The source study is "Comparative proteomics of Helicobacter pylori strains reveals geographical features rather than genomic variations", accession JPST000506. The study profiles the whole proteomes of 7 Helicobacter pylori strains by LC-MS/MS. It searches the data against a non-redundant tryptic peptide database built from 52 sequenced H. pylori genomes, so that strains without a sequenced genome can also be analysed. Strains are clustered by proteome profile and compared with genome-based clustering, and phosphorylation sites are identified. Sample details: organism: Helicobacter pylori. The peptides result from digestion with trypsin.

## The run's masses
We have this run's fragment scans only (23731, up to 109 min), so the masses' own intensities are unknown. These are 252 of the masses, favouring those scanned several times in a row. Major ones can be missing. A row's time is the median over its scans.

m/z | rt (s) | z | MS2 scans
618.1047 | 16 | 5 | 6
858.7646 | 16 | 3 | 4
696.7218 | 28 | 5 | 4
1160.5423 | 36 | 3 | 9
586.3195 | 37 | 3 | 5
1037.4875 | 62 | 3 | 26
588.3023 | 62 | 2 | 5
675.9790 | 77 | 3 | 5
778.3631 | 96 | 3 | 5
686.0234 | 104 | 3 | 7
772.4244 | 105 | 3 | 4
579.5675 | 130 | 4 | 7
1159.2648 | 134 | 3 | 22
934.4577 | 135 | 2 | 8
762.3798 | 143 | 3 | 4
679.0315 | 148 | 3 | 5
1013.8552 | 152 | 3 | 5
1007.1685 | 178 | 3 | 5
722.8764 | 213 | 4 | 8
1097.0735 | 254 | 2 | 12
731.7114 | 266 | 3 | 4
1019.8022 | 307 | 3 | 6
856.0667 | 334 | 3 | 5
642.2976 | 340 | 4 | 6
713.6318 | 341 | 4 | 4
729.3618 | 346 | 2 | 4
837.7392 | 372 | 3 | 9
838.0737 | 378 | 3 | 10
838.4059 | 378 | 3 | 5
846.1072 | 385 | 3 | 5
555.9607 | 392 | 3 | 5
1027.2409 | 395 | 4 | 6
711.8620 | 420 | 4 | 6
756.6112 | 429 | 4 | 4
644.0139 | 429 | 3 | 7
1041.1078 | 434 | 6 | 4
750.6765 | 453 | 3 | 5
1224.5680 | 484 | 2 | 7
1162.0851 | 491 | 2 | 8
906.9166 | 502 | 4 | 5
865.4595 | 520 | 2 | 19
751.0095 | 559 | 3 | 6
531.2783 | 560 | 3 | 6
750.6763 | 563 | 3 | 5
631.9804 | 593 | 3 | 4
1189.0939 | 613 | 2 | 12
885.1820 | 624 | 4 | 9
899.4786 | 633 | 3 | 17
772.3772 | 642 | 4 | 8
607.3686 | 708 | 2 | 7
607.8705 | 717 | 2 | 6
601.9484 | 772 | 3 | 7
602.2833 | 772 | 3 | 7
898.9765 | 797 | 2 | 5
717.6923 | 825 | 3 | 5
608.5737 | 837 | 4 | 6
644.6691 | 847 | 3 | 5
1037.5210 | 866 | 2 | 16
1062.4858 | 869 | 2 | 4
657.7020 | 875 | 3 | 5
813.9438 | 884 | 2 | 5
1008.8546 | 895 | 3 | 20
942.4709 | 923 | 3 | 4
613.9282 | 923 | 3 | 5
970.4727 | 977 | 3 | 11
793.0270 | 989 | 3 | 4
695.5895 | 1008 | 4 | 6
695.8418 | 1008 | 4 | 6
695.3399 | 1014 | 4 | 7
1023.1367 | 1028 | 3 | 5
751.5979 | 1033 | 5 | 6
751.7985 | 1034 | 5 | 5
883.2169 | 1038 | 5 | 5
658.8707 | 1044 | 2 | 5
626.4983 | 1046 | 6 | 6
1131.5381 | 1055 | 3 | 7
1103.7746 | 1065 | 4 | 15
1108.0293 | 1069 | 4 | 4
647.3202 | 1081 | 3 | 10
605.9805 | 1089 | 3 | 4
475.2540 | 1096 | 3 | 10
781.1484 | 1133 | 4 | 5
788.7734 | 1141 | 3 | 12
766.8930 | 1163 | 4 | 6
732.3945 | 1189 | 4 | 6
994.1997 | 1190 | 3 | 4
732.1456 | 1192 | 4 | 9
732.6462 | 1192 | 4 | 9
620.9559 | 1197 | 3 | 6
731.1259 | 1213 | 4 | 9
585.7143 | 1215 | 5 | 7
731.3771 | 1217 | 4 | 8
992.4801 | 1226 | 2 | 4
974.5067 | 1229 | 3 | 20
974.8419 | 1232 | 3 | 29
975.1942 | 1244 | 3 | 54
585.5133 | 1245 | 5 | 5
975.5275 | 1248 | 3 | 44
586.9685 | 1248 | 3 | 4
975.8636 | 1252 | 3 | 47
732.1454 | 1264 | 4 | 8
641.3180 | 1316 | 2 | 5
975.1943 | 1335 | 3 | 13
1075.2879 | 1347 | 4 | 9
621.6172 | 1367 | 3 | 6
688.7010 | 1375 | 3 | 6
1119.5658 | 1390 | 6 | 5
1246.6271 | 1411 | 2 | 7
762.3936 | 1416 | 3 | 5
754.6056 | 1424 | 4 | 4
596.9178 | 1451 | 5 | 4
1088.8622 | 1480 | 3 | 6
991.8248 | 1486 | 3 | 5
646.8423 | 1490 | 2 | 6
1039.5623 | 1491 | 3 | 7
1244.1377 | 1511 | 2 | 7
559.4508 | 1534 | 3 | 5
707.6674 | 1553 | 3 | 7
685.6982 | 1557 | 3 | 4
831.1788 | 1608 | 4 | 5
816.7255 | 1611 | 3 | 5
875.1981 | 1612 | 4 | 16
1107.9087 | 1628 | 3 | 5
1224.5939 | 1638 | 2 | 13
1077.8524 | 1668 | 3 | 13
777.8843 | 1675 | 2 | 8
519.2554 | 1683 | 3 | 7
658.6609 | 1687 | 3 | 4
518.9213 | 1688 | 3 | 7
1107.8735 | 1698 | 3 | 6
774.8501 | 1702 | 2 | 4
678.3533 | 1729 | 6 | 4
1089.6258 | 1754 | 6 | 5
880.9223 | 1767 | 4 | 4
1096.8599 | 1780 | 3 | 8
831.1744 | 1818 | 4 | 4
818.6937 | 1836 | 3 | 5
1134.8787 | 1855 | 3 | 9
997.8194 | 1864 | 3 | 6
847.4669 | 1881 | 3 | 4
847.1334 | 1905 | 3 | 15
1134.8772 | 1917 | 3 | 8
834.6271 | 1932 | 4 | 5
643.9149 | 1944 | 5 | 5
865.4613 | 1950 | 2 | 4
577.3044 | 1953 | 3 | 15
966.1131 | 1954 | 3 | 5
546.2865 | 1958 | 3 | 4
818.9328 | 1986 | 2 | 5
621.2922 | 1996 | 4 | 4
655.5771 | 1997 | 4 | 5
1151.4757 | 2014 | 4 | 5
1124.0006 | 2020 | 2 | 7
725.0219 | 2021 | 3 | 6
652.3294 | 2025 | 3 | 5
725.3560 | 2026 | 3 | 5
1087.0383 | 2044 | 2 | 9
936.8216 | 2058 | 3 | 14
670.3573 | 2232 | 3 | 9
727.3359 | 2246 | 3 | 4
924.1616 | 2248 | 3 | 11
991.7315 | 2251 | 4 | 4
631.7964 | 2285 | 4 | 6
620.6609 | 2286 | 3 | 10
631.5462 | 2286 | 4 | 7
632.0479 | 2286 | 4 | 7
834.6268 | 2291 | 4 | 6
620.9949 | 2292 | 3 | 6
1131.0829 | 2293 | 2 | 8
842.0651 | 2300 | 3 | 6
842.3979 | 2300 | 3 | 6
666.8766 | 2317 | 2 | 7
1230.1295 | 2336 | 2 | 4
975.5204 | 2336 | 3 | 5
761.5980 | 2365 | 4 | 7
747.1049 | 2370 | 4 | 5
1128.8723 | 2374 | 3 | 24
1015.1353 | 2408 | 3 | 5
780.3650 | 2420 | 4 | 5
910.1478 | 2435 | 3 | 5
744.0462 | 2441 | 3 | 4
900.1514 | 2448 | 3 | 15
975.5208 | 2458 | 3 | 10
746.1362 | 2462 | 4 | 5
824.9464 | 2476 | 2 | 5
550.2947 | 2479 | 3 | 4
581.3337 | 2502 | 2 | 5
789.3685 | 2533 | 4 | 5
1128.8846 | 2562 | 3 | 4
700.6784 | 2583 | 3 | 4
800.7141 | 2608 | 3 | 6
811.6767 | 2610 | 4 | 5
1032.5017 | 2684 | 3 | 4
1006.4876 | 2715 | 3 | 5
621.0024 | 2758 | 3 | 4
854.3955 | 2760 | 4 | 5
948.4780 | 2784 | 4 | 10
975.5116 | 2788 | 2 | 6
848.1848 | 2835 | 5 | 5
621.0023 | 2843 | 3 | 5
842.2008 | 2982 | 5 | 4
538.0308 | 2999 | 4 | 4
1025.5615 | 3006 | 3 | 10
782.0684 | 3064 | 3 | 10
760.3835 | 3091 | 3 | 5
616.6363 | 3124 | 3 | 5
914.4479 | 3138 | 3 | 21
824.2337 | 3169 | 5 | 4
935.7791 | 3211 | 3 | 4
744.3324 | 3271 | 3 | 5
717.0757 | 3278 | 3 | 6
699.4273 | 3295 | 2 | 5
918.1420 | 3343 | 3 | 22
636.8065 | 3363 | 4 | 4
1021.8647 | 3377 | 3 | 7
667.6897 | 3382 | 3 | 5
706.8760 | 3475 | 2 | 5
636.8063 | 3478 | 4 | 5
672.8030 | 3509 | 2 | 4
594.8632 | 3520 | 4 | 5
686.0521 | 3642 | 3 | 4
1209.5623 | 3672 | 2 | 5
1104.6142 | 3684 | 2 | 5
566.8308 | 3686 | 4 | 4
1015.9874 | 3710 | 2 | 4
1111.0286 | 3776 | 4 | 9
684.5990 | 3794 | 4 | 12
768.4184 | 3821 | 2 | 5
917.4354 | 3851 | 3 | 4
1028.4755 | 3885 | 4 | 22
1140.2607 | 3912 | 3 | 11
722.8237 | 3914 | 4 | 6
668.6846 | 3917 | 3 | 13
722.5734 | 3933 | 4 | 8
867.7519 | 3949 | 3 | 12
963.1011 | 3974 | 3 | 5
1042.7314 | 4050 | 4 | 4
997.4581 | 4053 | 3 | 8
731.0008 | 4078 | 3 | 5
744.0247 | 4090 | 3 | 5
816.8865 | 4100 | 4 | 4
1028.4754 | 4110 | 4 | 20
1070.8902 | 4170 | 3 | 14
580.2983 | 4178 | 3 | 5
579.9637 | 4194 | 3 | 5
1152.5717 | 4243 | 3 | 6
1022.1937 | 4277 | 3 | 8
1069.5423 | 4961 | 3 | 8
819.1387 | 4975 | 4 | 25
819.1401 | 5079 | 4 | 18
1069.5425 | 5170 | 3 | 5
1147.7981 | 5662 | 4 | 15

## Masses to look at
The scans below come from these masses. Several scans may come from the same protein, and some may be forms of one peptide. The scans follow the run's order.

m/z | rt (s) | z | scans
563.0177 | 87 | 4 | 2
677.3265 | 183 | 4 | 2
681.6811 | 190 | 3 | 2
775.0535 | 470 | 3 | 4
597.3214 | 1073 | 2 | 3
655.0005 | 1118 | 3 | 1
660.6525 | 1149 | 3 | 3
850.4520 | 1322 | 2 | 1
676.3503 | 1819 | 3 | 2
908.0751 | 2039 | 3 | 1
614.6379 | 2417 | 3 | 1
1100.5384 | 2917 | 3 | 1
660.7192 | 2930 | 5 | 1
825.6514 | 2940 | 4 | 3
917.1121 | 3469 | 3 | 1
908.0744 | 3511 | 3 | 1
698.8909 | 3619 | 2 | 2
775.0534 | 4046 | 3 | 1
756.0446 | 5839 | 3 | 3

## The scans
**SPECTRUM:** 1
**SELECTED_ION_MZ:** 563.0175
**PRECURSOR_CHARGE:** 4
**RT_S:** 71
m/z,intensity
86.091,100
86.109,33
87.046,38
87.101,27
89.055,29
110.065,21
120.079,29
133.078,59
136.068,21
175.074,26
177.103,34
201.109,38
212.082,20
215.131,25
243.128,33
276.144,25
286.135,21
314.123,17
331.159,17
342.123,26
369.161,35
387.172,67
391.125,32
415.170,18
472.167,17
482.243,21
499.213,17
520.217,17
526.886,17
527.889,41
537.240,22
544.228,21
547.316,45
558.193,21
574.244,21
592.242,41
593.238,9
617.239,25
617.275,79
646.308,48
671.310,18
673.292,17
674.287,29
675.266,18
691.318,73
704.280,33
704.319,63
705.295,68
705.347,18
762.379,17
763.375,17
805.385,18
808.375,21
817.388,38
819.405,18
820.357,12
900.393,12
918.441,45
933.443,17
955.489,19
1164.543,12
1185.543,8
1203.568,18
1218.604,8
Annotated peaks:
  520.22 y4
  617.28 y5 +P
  704.32 y6 +S
  817.39 y7 +I
  918.44 y8 +T
  1203.57 y11 +GDL
  592.24 b5
  691.32 b6 +V
  933.44 b8 +IE
  1185.54 y11-H2O
  574.24 b5-H2O
  674.29 b6-NH3
  120.08 imm(F)
Rank 1: FWGSNVIEIGDLTISPDEEK [0.90]

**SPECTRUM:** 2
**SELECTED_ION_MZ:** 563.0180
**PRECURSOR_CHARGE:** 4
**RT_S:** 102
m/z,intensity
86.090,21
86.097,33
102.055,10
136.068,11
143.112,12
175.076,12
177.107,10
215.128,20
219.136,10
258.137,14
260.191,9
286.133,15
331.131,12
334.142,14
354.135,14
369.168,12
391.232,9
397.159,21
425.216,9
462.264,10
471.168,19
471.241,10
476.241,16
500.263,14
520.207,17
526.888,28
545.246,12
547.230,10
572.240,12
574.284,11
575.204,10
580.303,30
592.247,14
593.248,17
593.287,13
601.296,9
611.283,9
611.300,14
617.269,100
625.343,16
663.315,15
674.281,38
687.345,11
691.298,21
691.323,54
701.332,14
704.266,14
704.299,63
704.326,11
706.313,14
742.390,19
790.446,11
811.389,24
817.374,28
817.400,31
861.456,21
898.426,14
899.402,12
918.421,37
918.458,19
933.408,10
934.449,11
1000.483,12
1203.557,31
The same precursor as scan 1. The peaks in common include that scan's b5, b6, y5, y7, y8 and y11.
Annotated peaks:
  617.27 y5
  704.30 y6 +S
  817.40 y7 +I
  918.46 y8 +T
  1203.56 y11 +GDL
  592.25 b5
  691.32 b6 +V
  593.29 y11-H2O++
  674.28 b6-NH3
  663.32 a6
  471.17 PDEE internal
  86.10 imm(L/I)
  102.06 imm(E)
Rank 1: FWGSNVIEIGDLTISPDEEK [0.90]

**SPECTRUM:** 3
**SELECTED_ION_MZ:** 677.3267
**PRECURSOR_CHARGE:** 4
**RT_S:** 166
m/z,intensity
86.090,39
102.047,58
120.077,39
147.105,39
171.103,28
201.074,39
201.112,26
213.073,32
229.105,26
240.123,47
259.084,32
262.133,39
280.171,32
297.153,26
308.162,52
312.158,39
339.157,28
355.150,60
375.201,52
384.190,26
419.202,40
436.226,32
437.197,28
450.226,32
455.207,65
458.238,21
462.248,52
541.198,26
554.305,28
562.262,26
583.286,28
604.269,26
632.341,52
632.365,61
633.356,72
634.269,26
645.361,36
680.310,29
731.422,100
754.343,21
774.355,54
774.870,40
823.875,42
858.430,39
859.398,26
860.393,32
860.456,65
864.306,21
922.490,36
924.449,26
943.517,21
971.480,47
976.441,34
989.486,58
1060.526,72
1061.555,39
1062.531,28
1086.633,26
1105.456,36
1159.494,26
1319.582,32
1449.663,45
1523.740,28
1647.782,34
Annotated peaks:
  262.13 y2 +DK
  462.25 y4 +SL
  632.37 y6 +GL
  731.42 y7 +V
  860.46 y8 +E
  989.49 y9 +E
  1060.53 y10 +A
  774.36 b13++
  823.88 b14++ +V
  859.40 b15++ +A
  308.16 y6-NH3++
  971.48 y9-H2O
Rank 1: YMQENGKEPDLELVAEEVGLSLDK [0.90]

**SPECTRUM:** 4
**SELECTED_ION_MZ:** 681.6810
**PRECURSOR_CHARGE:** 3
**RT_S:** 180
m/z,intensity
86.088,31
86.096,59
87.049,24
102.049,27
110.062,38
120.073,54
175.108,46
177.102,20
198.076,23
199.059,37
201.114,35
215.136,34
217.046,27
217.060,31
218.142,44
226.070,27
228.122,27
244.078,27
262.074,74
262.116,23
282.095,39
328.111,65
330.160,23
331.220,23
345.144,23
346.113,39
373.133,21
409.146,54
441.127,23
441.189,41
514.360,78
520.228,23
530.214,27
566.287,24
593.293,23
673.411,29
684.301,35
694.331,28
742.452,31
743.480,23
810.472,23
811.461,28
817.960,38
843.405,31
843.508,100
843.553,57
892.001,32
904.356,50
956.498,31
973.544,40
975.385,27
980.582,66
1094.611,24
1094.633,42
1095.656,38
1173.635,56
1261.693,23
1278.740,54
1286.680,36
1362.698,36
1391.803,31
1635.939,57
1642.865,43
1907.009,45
Annotated peaks: -
Rank 1: unknown

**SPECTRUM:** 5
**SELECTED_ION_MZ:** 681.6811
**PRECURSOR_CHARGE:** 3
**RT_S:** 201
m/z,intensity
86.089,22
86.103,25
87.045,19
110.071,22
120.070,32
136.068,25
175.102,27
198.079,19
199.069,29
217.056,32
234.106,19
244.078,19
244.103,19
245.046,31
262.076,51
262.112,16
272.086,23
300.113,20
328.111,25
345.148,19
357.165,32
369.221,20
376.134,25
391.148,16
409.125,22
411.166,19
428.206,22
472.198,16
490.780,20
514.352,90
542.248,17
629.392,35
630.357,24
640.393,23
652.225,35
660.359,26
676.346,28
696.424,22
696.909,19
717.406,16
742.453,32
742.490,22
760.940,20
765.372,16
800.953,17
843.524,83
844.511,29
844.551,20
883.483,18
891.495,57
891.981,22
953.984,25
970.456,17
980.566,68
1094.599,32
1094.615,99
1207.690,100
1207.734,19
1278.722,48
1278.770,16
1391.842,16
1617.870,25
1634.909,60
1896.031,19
Annotated peaks: -
Rank 1: no confident match

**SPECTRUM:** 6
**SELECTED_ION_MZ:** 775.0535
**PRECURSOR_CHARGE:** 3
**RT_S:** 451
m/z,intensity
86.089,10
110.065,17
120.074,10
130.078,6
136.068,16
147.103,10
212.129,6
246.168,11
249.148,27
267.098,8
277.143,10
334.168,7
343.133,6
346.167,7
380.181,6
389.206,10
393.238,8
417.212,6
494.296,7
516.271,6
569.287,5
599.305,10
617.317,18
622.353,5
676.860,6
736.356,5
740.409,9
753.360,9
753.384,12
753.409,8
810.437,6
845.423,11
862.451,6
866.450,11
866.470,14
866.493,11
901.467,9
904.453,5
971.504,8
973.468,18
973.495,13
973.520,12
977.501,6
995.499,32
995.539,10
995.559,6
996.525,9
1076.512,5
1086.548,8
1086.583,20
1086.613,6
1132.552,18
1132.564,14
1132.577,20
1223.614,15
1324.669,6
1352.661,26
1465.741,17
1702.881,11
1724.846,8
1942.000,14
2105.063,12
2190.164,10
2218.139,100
Annotated peaks:
  494.30 y4
  622.35 y5 +Q
  753.41 y6 +M
  866.47 y7 +I
  995.54 y8 +E
  1132.58 y9 +H
  1702.88 y14
  901.47 y15++ +V
  995.50 y17++ +GM
  736.36 y6-NH3
  977.50 y8-H2O
Rank 1: (cam)-LYGMVTLDQIHEIMQTFVK [0.75]

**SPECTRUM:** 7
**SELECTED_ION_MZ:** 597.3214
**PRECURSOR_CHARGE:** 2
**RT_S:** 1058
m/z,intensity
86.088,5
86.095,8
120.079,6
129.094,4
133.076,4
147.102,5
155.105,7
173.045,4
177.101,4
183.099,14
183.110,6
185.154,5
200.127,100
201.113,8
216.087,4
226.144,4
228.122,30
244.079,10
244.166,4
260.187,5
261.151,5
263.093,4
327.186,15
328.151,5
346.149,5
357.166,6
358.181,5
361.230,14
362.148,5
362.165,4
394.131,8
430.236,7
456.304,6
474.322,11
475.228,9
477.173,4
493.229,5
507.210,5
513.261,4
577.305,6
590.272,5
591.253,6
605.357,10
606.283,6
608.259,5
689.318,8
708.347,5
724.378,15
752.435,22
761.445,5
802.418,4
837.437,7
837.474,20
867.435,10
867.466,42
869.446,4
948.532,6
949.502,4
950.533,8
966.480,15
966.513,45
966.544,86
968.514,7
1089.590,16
Annotated peaks:
  474.32 y4
  752.44 y6 +FM
  867.47 y7 +D
  966.54 y8 +V
  948.53 y8-H2O
  949.50 y8-NH3
  86.10 imm(L/I)
  120.08 imm(F)
Rank 1: NIVDFMLTLK [0.90]

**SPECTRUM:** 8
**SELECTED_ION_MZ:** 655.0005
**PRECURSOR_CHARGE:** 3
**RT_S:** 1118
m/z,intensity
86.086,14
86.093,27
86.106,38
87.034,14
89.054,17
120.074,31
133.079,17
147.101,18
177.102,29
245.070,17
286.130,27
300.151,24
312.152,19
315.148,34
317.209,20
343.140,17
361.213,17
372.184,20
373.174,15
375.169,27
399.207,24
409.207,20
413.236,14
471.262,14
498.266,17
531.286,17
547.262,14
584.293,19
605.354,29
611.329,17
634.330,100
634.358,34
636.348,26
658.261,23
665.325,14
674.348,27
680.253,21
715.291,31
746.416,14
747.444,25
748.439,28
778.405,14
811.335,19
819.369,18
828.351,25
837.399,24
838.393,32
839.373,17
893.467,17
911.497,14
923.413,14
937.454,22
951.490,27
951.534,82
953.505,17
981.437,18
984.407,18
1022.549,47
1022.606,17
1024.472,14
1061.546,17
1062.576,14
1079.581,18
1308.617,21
Annotated peaks: -
Rank 1: no confident match

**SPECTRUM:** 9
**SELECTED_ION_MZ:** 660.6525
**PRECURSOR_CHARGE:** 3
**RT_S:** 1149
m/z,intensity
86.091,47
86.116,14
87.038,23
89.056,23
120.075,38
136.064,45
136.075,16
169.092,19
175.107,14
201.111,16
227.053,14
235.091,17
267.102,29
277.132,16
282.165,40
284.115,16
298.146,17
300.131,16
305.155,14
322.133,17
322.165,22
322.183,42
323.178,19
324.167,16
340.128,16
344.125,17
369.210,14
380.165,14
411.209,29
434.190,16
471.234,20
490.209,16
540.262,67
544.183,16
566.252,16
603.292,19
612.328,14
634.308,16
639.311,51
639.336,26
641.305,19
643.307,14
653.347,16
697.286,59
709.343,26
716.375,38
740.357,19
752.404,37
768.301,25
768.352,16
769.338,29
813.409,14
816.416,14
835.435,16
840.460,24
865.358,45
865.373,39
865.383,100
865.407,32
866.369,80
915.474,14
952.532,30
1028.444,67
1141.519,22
Annotated peaks:
  322.18 y2 +FR
  566.25 y4 +ED
  697.29 y5 +M
  865.38 y7 +PA
  1028.44 y8 +Y
  1141.52 y9 +L
  369.21 b4
  952.53 b9
  305.16 y2-NH3
  540.26 PAIEE internal
  136.08 imm(Y)
Rank 1: LSPAIEEVLYPAMEDFR [0.90]

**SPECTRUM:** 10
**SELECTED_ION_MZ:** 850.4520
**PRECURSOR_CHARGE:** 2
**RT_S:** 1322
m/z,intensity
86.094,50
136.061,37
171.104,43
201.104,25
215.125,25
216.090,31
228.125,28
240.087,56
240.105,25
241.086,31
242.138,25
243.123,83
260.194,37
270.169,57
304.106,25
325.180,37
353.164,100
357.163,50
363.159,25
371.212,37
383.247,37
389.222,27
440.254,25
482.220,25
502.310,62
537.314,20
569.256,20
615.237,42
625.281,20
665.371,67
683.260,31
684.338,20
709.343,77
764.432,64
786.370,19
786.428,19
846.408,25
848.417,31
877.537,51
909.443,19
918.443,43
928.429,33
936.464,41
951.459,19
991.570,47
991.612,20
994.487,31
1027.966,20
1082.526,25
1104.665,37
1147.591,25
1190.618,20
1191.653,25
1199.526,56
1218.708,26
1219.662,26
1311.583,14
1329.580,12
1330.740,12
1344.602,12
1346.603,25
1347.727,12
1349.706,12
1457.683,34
Annotated peaks:
  260.19 y2 +LK
  502.31 y4 +LE
  877.54 y7 +IVY
  991.57 y8 +N
  1104.67 y9 +L
  1218.71 y10 +N
  1347.73 y11 +E
  482.22 b4
  709.34 b6 +NL
  936.46 b8 +NI
  1330.74 y11-NH3
  665.37 y11-H2O++
  786.43 y13-NH3++
  918.44 b8-H2O
  325.18 a3
  86.09 imm(L/I)
Rank 1: (pyro)-QQLENLNIVYLELK [0.99]

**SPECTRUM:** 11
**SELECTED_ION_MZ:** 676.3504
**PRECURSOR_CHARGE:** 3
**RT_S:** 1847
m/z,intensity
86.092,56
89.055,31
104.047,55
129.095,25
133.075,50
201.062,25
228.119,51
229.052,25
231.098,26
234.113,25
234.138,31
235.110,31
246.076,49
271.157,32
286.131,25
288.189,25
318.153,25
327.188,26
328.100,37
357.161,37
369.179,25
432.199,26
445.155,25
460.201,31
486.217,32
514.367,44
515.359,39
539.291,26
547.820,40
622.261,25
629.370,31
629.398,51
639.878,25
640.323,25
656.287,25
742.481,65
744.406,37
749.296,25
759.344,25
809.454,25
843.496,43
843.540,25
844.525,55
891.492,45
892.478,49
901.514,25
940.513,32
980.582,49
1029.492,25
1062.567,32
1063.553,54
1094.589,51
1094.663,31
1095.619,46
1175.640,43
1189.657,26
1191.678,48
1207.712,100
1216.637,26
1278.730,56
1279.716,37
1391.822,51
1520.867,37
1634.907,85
Annotated peaks: -
Rank 1: unidentified

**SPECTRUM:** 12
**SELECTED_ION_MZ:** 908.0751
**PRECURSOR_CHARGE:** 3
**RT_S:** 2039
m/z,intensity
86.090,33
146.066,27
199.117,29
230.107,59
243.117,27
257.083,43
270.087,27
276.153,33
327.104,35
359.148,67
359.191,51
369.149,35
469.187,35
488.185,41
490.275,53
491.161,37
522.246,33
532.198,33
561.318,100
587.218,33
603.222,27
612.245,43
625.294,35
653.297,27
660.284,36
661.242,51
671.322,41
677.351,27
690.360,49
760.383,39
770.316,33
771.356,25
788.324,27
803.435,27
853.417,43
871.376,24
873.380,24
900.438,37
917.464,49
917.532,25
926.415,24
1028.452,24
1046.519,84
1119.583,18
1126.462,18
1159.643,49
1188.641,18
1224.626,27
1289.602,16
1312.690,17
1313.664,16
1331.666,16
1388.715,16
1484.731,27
Annotated peaks:
  490.28 y4
  561.32 y5 +A
  690.36 y6 +E
  803.44 y7 +L
  1046.52 y9 +EN
  1159.64 y10 +L
  1331.67 y12 +GD
  1388.72 y13 +G
  917.46 y17++
  532.20 b4
  661.24 b5 +E
  359.19 y3-H2O
  1313.66 y12-H2O
  1484.73 y14-H2O
  146.07 a1
Rank 1: (ac)-MTQEELDALM(ox)NGGDLENLEALETK [0.90]

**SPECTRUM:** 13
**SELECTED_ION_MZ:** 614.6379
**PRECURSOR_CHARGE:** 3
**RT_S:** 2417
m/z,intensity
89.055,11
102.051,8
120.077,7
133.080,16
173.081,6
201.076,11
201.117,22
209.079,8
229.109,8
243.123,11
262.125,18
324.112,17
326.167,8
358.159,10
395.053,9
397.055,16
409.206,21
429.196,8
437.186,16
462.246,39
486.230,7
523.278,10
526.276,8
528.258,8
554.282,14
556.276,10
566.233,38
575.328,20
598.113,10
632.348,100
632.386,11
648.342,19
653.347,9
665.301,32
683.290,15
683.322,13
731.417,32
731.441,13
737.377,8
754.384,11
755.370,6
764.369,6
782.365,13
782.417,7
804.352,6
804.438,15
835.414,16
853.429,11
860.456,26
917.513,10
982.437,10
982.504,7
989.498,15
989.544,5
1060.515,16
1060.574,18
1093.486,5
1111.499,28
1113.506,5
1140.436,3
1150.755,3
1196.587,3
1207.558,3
Annotated peaks:
  462.25 y4
  575.33 y5 +L
  632.35 y6 +G
  731.44 y7 +V
  860.46 y8 +E
  989.50 y9 +E
  683.32 b6
  853.43 b8 +VA
  1111.50 b10 +EE
  324.11 b3-H2O
  566.23 b5-H2O
  665.30 b6-H2O
  764.37 b7-H2O
  835.41 b8-H2O
  1093.49 b10-H2O
Rank 1: EPDLEVVAEEVGLSLDK [0.90]

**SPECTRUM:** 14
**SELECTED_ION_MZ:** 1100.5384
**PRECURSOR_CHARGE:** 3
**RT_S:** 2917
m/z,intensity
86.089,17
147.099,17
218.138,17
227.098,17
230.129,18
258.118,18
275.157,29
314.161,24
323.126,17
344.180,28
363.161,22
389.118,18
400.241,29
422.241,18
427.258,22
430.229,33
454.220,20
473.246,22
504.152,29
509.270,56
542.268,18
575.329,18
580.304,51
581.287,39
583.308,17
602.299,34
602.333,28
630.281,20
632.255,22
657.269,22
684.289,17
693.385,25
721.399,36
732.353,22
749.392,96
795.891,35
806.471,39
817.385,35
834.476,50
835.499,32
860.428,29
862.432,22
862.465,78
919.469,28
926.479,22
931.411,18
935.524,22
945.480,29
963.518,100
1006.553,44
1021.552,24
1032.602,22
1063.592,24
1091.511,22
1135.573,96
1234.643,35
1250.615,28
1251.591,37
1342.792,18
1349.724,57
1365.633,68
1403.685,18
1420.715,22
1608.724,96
Annotated peaks:
  422.24 y4
  509.27 y5 +S
  580.30 y6 +A
  693.39 y7 +I
  806.47 y8 +L
  1006.55 y10 +EA
  1420.72 y14
  602.33 b6
  749.39 b7 +F
  862.47 b8 +I
  963.52 b9 +T
  1135.57 b11 +GD
  1250.62 b12 +D
  1365.63 b13 +D
  1608.72 b15 +KD
  1403.69 y14-NH3
  732.35 b7-NH3
  721.40 a7
  834.48 a8
  935.52 a9
Rank 1: RVSSATFITGDDDKDLASADDIEALIASFGAK [0.90]

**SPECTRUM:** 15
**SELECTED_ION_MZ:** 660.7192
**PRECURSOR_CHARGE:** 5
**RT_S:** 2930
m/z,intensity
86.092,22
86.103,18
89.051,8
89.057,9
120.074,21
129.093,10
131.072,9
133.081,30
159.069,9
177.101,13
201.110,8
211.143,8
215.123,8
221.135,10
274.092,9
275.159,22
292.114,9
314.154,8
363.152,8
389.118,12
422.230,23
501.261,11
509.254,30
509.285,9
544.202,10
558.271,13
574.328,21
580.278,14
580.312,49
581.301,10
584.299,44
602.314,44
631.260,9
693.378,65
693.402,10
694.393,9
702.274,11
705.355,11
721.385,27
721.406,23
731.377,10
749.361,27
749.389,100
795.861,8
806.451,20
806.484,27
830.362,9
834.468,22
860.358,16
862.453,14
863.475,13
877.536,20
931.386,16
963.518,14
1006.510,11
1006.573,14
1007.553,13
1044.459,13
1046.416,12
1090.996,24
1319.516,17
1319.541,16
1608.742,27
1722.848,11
The same neutral mass as scan 14, at another charge and at about the same time. Recurring here: scan 14's b7, b9, b15, y6, y8 and y10.
Annotated peaks:
  580.31 y6
  693.40 y7 +I
  806.48 y8 +L
  1006.57 y10 +EA
  602.31 b6
  749.39 b7 +F
  963.52 b9 +IT
  1608.74 b15
  1091.00 b21++
  731.38 b7-H2O
  795.86 b15-H2O++
  574.33 a6
Rank 1: RVSSATFITGDDDKDLASADDIEALIASFGAK [0.90]

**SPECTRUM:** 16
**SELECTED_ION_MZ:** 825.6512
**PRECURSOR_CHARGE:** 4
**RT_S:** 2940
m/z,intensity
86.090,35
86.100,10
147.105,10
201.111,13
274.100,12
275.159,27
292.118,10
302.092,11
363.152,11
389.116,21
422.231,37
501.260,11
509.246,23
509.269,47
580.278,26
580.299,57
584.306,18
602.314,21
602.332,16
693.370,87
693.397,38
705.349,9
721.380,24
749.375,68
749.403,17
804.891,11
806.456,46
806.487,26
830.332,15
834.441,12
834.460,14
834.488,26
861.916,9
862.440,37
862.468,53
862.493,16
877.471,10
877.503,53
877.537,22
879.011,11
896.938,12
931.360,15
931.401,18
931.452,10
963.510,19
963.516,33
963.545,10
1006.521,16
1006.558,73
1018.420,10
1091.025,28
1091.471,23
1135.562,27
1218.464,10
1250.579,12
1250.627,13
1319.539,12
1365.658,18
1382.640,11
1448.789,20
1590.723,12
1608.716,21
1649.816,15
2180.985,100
The same neutral mass as scan 15, in a different charge state and at about the same time. Recurring here: that scan's b7, b9, y6, y7, y8 and y10.
Annotated peaks:
  509.27 y5
  580.30 y6 +A
  693.40 y7 +I
  806.49 y8 +L
  877.50 y9 +A
  1006.56 y10 +E
  602.33 b6
  749.40 b7 +F
  862.47 b8 +I
  963.52 b9 +T
  1135.56 b11 +GD
  1250.58 b12 +D
  804.89 b15++ +DKD
  896.94 b17++ +LA
  2180.99 b21
  584.31 b6-H2O
  1590.72 b15-H2O
  931.45 b18-H2O++
  274.10 TGD internal
Rank 1: RVSSATFITGDDDKDLASADDIEALIASFGAK [0.90]

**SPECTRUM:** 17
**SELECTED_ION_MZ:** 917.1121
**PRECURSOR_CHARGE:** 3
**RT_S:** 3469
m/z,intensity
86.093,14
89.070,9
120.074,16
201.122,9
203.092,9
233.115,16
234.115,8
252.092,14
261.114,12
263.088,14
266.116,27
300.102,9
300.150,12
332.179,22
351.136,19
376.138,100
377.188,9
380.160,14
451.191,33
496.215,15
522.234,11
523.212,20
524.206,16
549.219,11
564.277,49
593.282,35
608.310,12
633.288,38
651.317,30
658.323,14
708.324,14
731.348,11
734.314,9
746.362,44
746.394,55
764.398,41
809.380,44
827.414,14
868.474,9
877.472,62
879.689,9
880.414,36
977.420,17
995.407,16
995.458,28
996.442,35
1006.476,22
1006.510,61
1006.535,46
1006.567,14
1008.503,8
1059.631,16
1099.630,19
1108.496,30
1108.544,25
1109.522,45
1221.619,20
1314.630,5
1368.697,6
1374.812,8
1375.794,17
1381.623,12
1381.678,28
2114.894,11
Annotated peaks:
  708.32 y6
  809.38 y7 +T
  880.41 y8 +A
  995.46 y9 +D
  1108.54 y10 +I
  1221.62 y11 +I
  1368.70 y12 +F
  380.16 b3 +(cam)-AHN
  651.32 b6 +ALS
  764.40 b7 +L
  877.47 b8 +I
  1006.54 b9 +E
  1381.68 b12 +PYD
  201.12 y2-NH3
  977.42 y9-H2O
  746.39 b7-H2O
Rank 1: (cam)-AHNALSLIEPYDFIIDATDNFNAK [0.50]; alternatively AH(cam)NALSLIEPYDFIIDATDNFNAK [0.20]

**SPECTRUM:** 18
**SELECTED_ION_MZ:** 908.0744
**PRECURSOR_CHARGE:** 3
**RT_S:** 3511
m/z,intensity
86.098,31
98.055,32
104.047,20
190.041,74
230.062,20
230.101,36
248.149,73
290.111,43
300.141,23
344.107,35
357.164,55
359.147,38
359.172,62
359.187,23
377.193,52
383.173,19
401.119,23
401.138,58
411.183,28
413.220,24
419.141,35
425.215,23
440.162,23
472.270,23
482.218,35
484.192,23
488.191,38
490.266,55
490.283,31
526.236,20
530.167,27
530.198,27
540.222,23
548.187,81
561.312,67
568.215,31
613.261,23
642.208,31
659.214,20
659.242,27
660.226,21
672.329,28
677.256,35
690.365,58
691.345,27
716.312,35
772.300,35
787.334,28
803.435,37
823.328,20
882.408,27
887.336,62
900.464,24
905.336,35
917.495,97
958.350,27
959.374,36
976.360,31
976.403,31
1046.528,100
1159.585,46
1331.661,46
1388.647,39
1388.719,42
The same precursor as scan 12, but 25 min later. A modification may sit on another residue here, which would move the fragments between the two sites. The peaks in common include that scan's y4, y6, y7, y9 and y12.
Annotated peaks:
  490.28 y4
  690.37 y6 +EA
  803.44 y7 +L
  917.50 y8 +N
  1046.53 y9 +E
  1331.66 y12 +GDL
  677.26 b5
  976.40 b8 +LDA
  359.19 y3-H2O
  472.27 y4-H2O
  900.46 y8-NH3
  530.20 b4-H2O
  659.24 b5-H2O
  660.23 b5-NH3
  887.34 b7-H2O
  959.37 b8-NH3
  359.17 LMN internal
  86.10 imm(L/I)
Rank 1: (ac)-M(ox)TQEELDALMNGGDLENLEALETK [0.85]

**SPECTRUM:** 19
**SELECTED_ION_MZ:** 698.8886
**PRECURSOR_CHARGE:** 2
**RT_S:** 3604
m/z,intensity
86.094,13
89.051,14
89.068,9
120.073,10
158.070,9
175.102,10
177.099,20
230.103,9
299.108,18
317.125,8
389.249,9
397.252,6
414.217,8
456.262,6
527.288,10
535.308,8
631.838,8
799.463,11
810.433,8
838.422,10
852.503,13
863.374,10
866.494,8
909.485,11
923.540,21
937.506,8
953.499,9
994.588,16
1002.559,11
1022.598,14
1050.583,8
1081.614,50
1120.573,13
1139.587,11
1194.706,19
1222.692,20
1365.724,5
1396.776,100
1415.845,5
Annotated peaks: -
Rank 1: unknown

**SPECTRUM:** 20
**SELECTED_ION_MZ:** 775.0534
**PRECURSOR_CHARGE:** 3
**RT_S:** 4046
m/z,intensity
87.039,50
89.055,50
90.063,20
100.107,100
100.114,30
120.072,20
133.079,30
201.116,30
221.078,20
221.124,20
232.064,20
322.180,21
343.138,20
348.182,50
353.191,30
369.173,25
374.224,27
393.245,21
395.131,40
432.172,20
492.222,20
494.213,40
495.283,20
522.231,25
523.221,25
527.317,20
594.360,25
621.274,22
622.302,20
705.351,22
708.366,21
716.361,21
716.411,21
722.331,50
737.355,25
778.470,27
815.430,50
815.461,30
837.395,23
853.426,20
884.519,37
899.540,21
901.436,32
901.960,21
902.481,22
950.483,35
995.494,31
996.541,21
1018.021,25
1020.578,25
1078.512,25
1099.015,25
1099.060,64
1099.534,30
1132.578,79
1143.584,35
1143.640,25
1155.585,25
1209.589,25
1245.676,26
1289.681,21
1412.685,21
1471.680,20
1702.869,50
Annotated peaks:
  393.25 y3 +FVK
  1132.58 y9
  1245.68 y10 +I
  1702.87 y14
  995.49 y17++ +GMV
  522.23 b4
  950.48 b8
  1078.51 b9 +Q
Rank 1: (cam)-LYGMVTLDQIHEIMQTFVK [0.35]

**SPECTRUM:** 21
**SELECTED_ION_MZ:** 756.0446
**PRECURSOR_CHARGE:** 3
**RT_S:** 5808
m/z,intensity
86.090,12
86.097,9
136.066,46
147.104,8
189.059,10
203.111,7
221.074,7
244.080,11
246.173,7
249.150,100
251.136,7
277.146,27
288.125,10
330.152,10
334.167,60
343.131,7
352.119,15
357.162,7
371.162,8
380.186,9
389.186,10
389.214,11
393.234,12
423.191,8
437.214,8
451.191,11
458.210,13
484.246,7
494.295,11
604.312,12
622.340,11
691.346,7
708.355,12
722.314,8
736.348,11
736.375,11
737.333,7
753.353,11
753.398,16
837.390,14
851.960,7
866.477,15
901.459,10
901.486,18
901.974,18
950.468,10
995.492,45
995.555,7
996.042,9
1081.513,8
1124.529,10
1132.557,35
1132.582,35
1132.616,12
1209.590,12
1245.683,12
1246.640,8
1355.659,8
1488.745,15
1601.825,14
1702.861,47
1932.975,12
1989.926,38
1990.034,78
Annotated peaks:
  494.30 y4
  753.40 y6 +MQ
  866.48 y7 +I
  1132.58 y9 +HE
  1245.68 y10 +I
  1488.75 y12 +DQ
  1601.83 y13 +L
  1702.86 y14 +T
  851.96 y14++
  901.49 y15++ +V
  1932.98 y16 +M
  1990.03 y17 +G
  995.49 y17++
  736.38 y6-NH3
  389.19 GMVT internal
  86.10 imm(L/I)
Rank 1: LYGMVTLDQIHEIMQTFVK [0.99]

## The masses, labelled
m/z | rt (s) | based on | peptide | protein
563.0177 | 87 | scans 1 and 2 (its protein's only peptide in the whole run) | FWGSNVIEIGDLTISPDEEK | Chemotaxis protein CheY (A0A1A9HAR0) (rests on one peptide)
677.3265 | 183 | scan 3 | YMQENGKEPDLELVAEEVGLSLDK | a variant or close relative of rpoD
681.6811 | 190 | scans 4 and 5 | no label | -
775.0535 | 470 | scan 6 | (cam)-LYGMVTLDQIHEIMQTFVK (uncertain) | aroQ, if the peptide is right
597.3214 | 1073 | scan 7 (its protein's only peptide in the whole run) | NIVDFMLTLK | site-specific DNA-methyltransferase (adenine-specific) (A0AAE7TRB7) (rests on one peptide)
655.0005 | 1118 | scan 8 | no label | -
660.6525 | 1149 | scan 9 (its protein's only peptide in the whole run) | LSPAIEEVLYPAMEDFR | ruvB (rests on one peptide)
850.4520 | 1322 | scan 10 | (pyro)-QQLENLNIVYLELK | CfrBI family restriction endonuclease (A0AAW8XCH7)
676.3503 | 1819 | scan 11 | no label | -
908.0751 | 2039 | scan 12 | (ac)-MTQEELDALM(ox)NGGDLENLEALETK | a variant or close relative of Chemotaxis protein (A0AAE7PHN8)
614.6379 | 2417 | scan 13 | EPDLEVVAEEVGLSLDK | rpoD
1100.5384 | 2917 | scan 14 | RVSSATFITGDDDKDLASADDIEALIASFGAK | a variant or close relative of Chemotaxis protein (A0AAE7PHN8)
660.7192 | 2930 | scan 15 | RVSSATFITGDDDKDLASADDIEALIASFGAK | a variant or close relative of Chemotaxis protein (A0AAE7PHN8)
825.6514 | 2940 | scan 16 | RVSSATFITGDDDKDLASADDIEALIASFGAK | a variant or close relative of Chemotaxis protein (A0AAE7PHN8)
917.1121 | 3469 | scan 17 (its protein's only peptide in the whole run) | (cam)-AHNALSLIEPYDFIIDATDNFNAK (only a guess) | HesA/MoeB/ThiF family protein (A0A7K1P0N7), if the peptide is right (rests on one peptide)
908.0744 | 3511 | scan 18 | (ac)-M(ox)TQEELDALMNGGDLENLEALETK | a variant or close relative of Chemotaxis protein (A0AAE7PHN8)
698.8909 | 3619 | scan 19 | no label | -
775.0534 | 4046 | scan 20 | (cam)-LYGMVTLDQIHEIMQTFVK (only a guess) | aroQ, if the peptide is right
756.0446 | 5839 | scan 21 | LYGMVTLDQIHEIMQTFVK | aroQ

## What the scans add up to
- Scans 3 and 13: 2 peptides of RNA polymerase sigma factor RpoD (rpoD, P55993) or of its close relatives.
- Scans 12, 14, 15, 16 and 18: 2 peptides of Chemotaxis protein (HG562_00790, A0AAE7PHN8) or of its close relatives.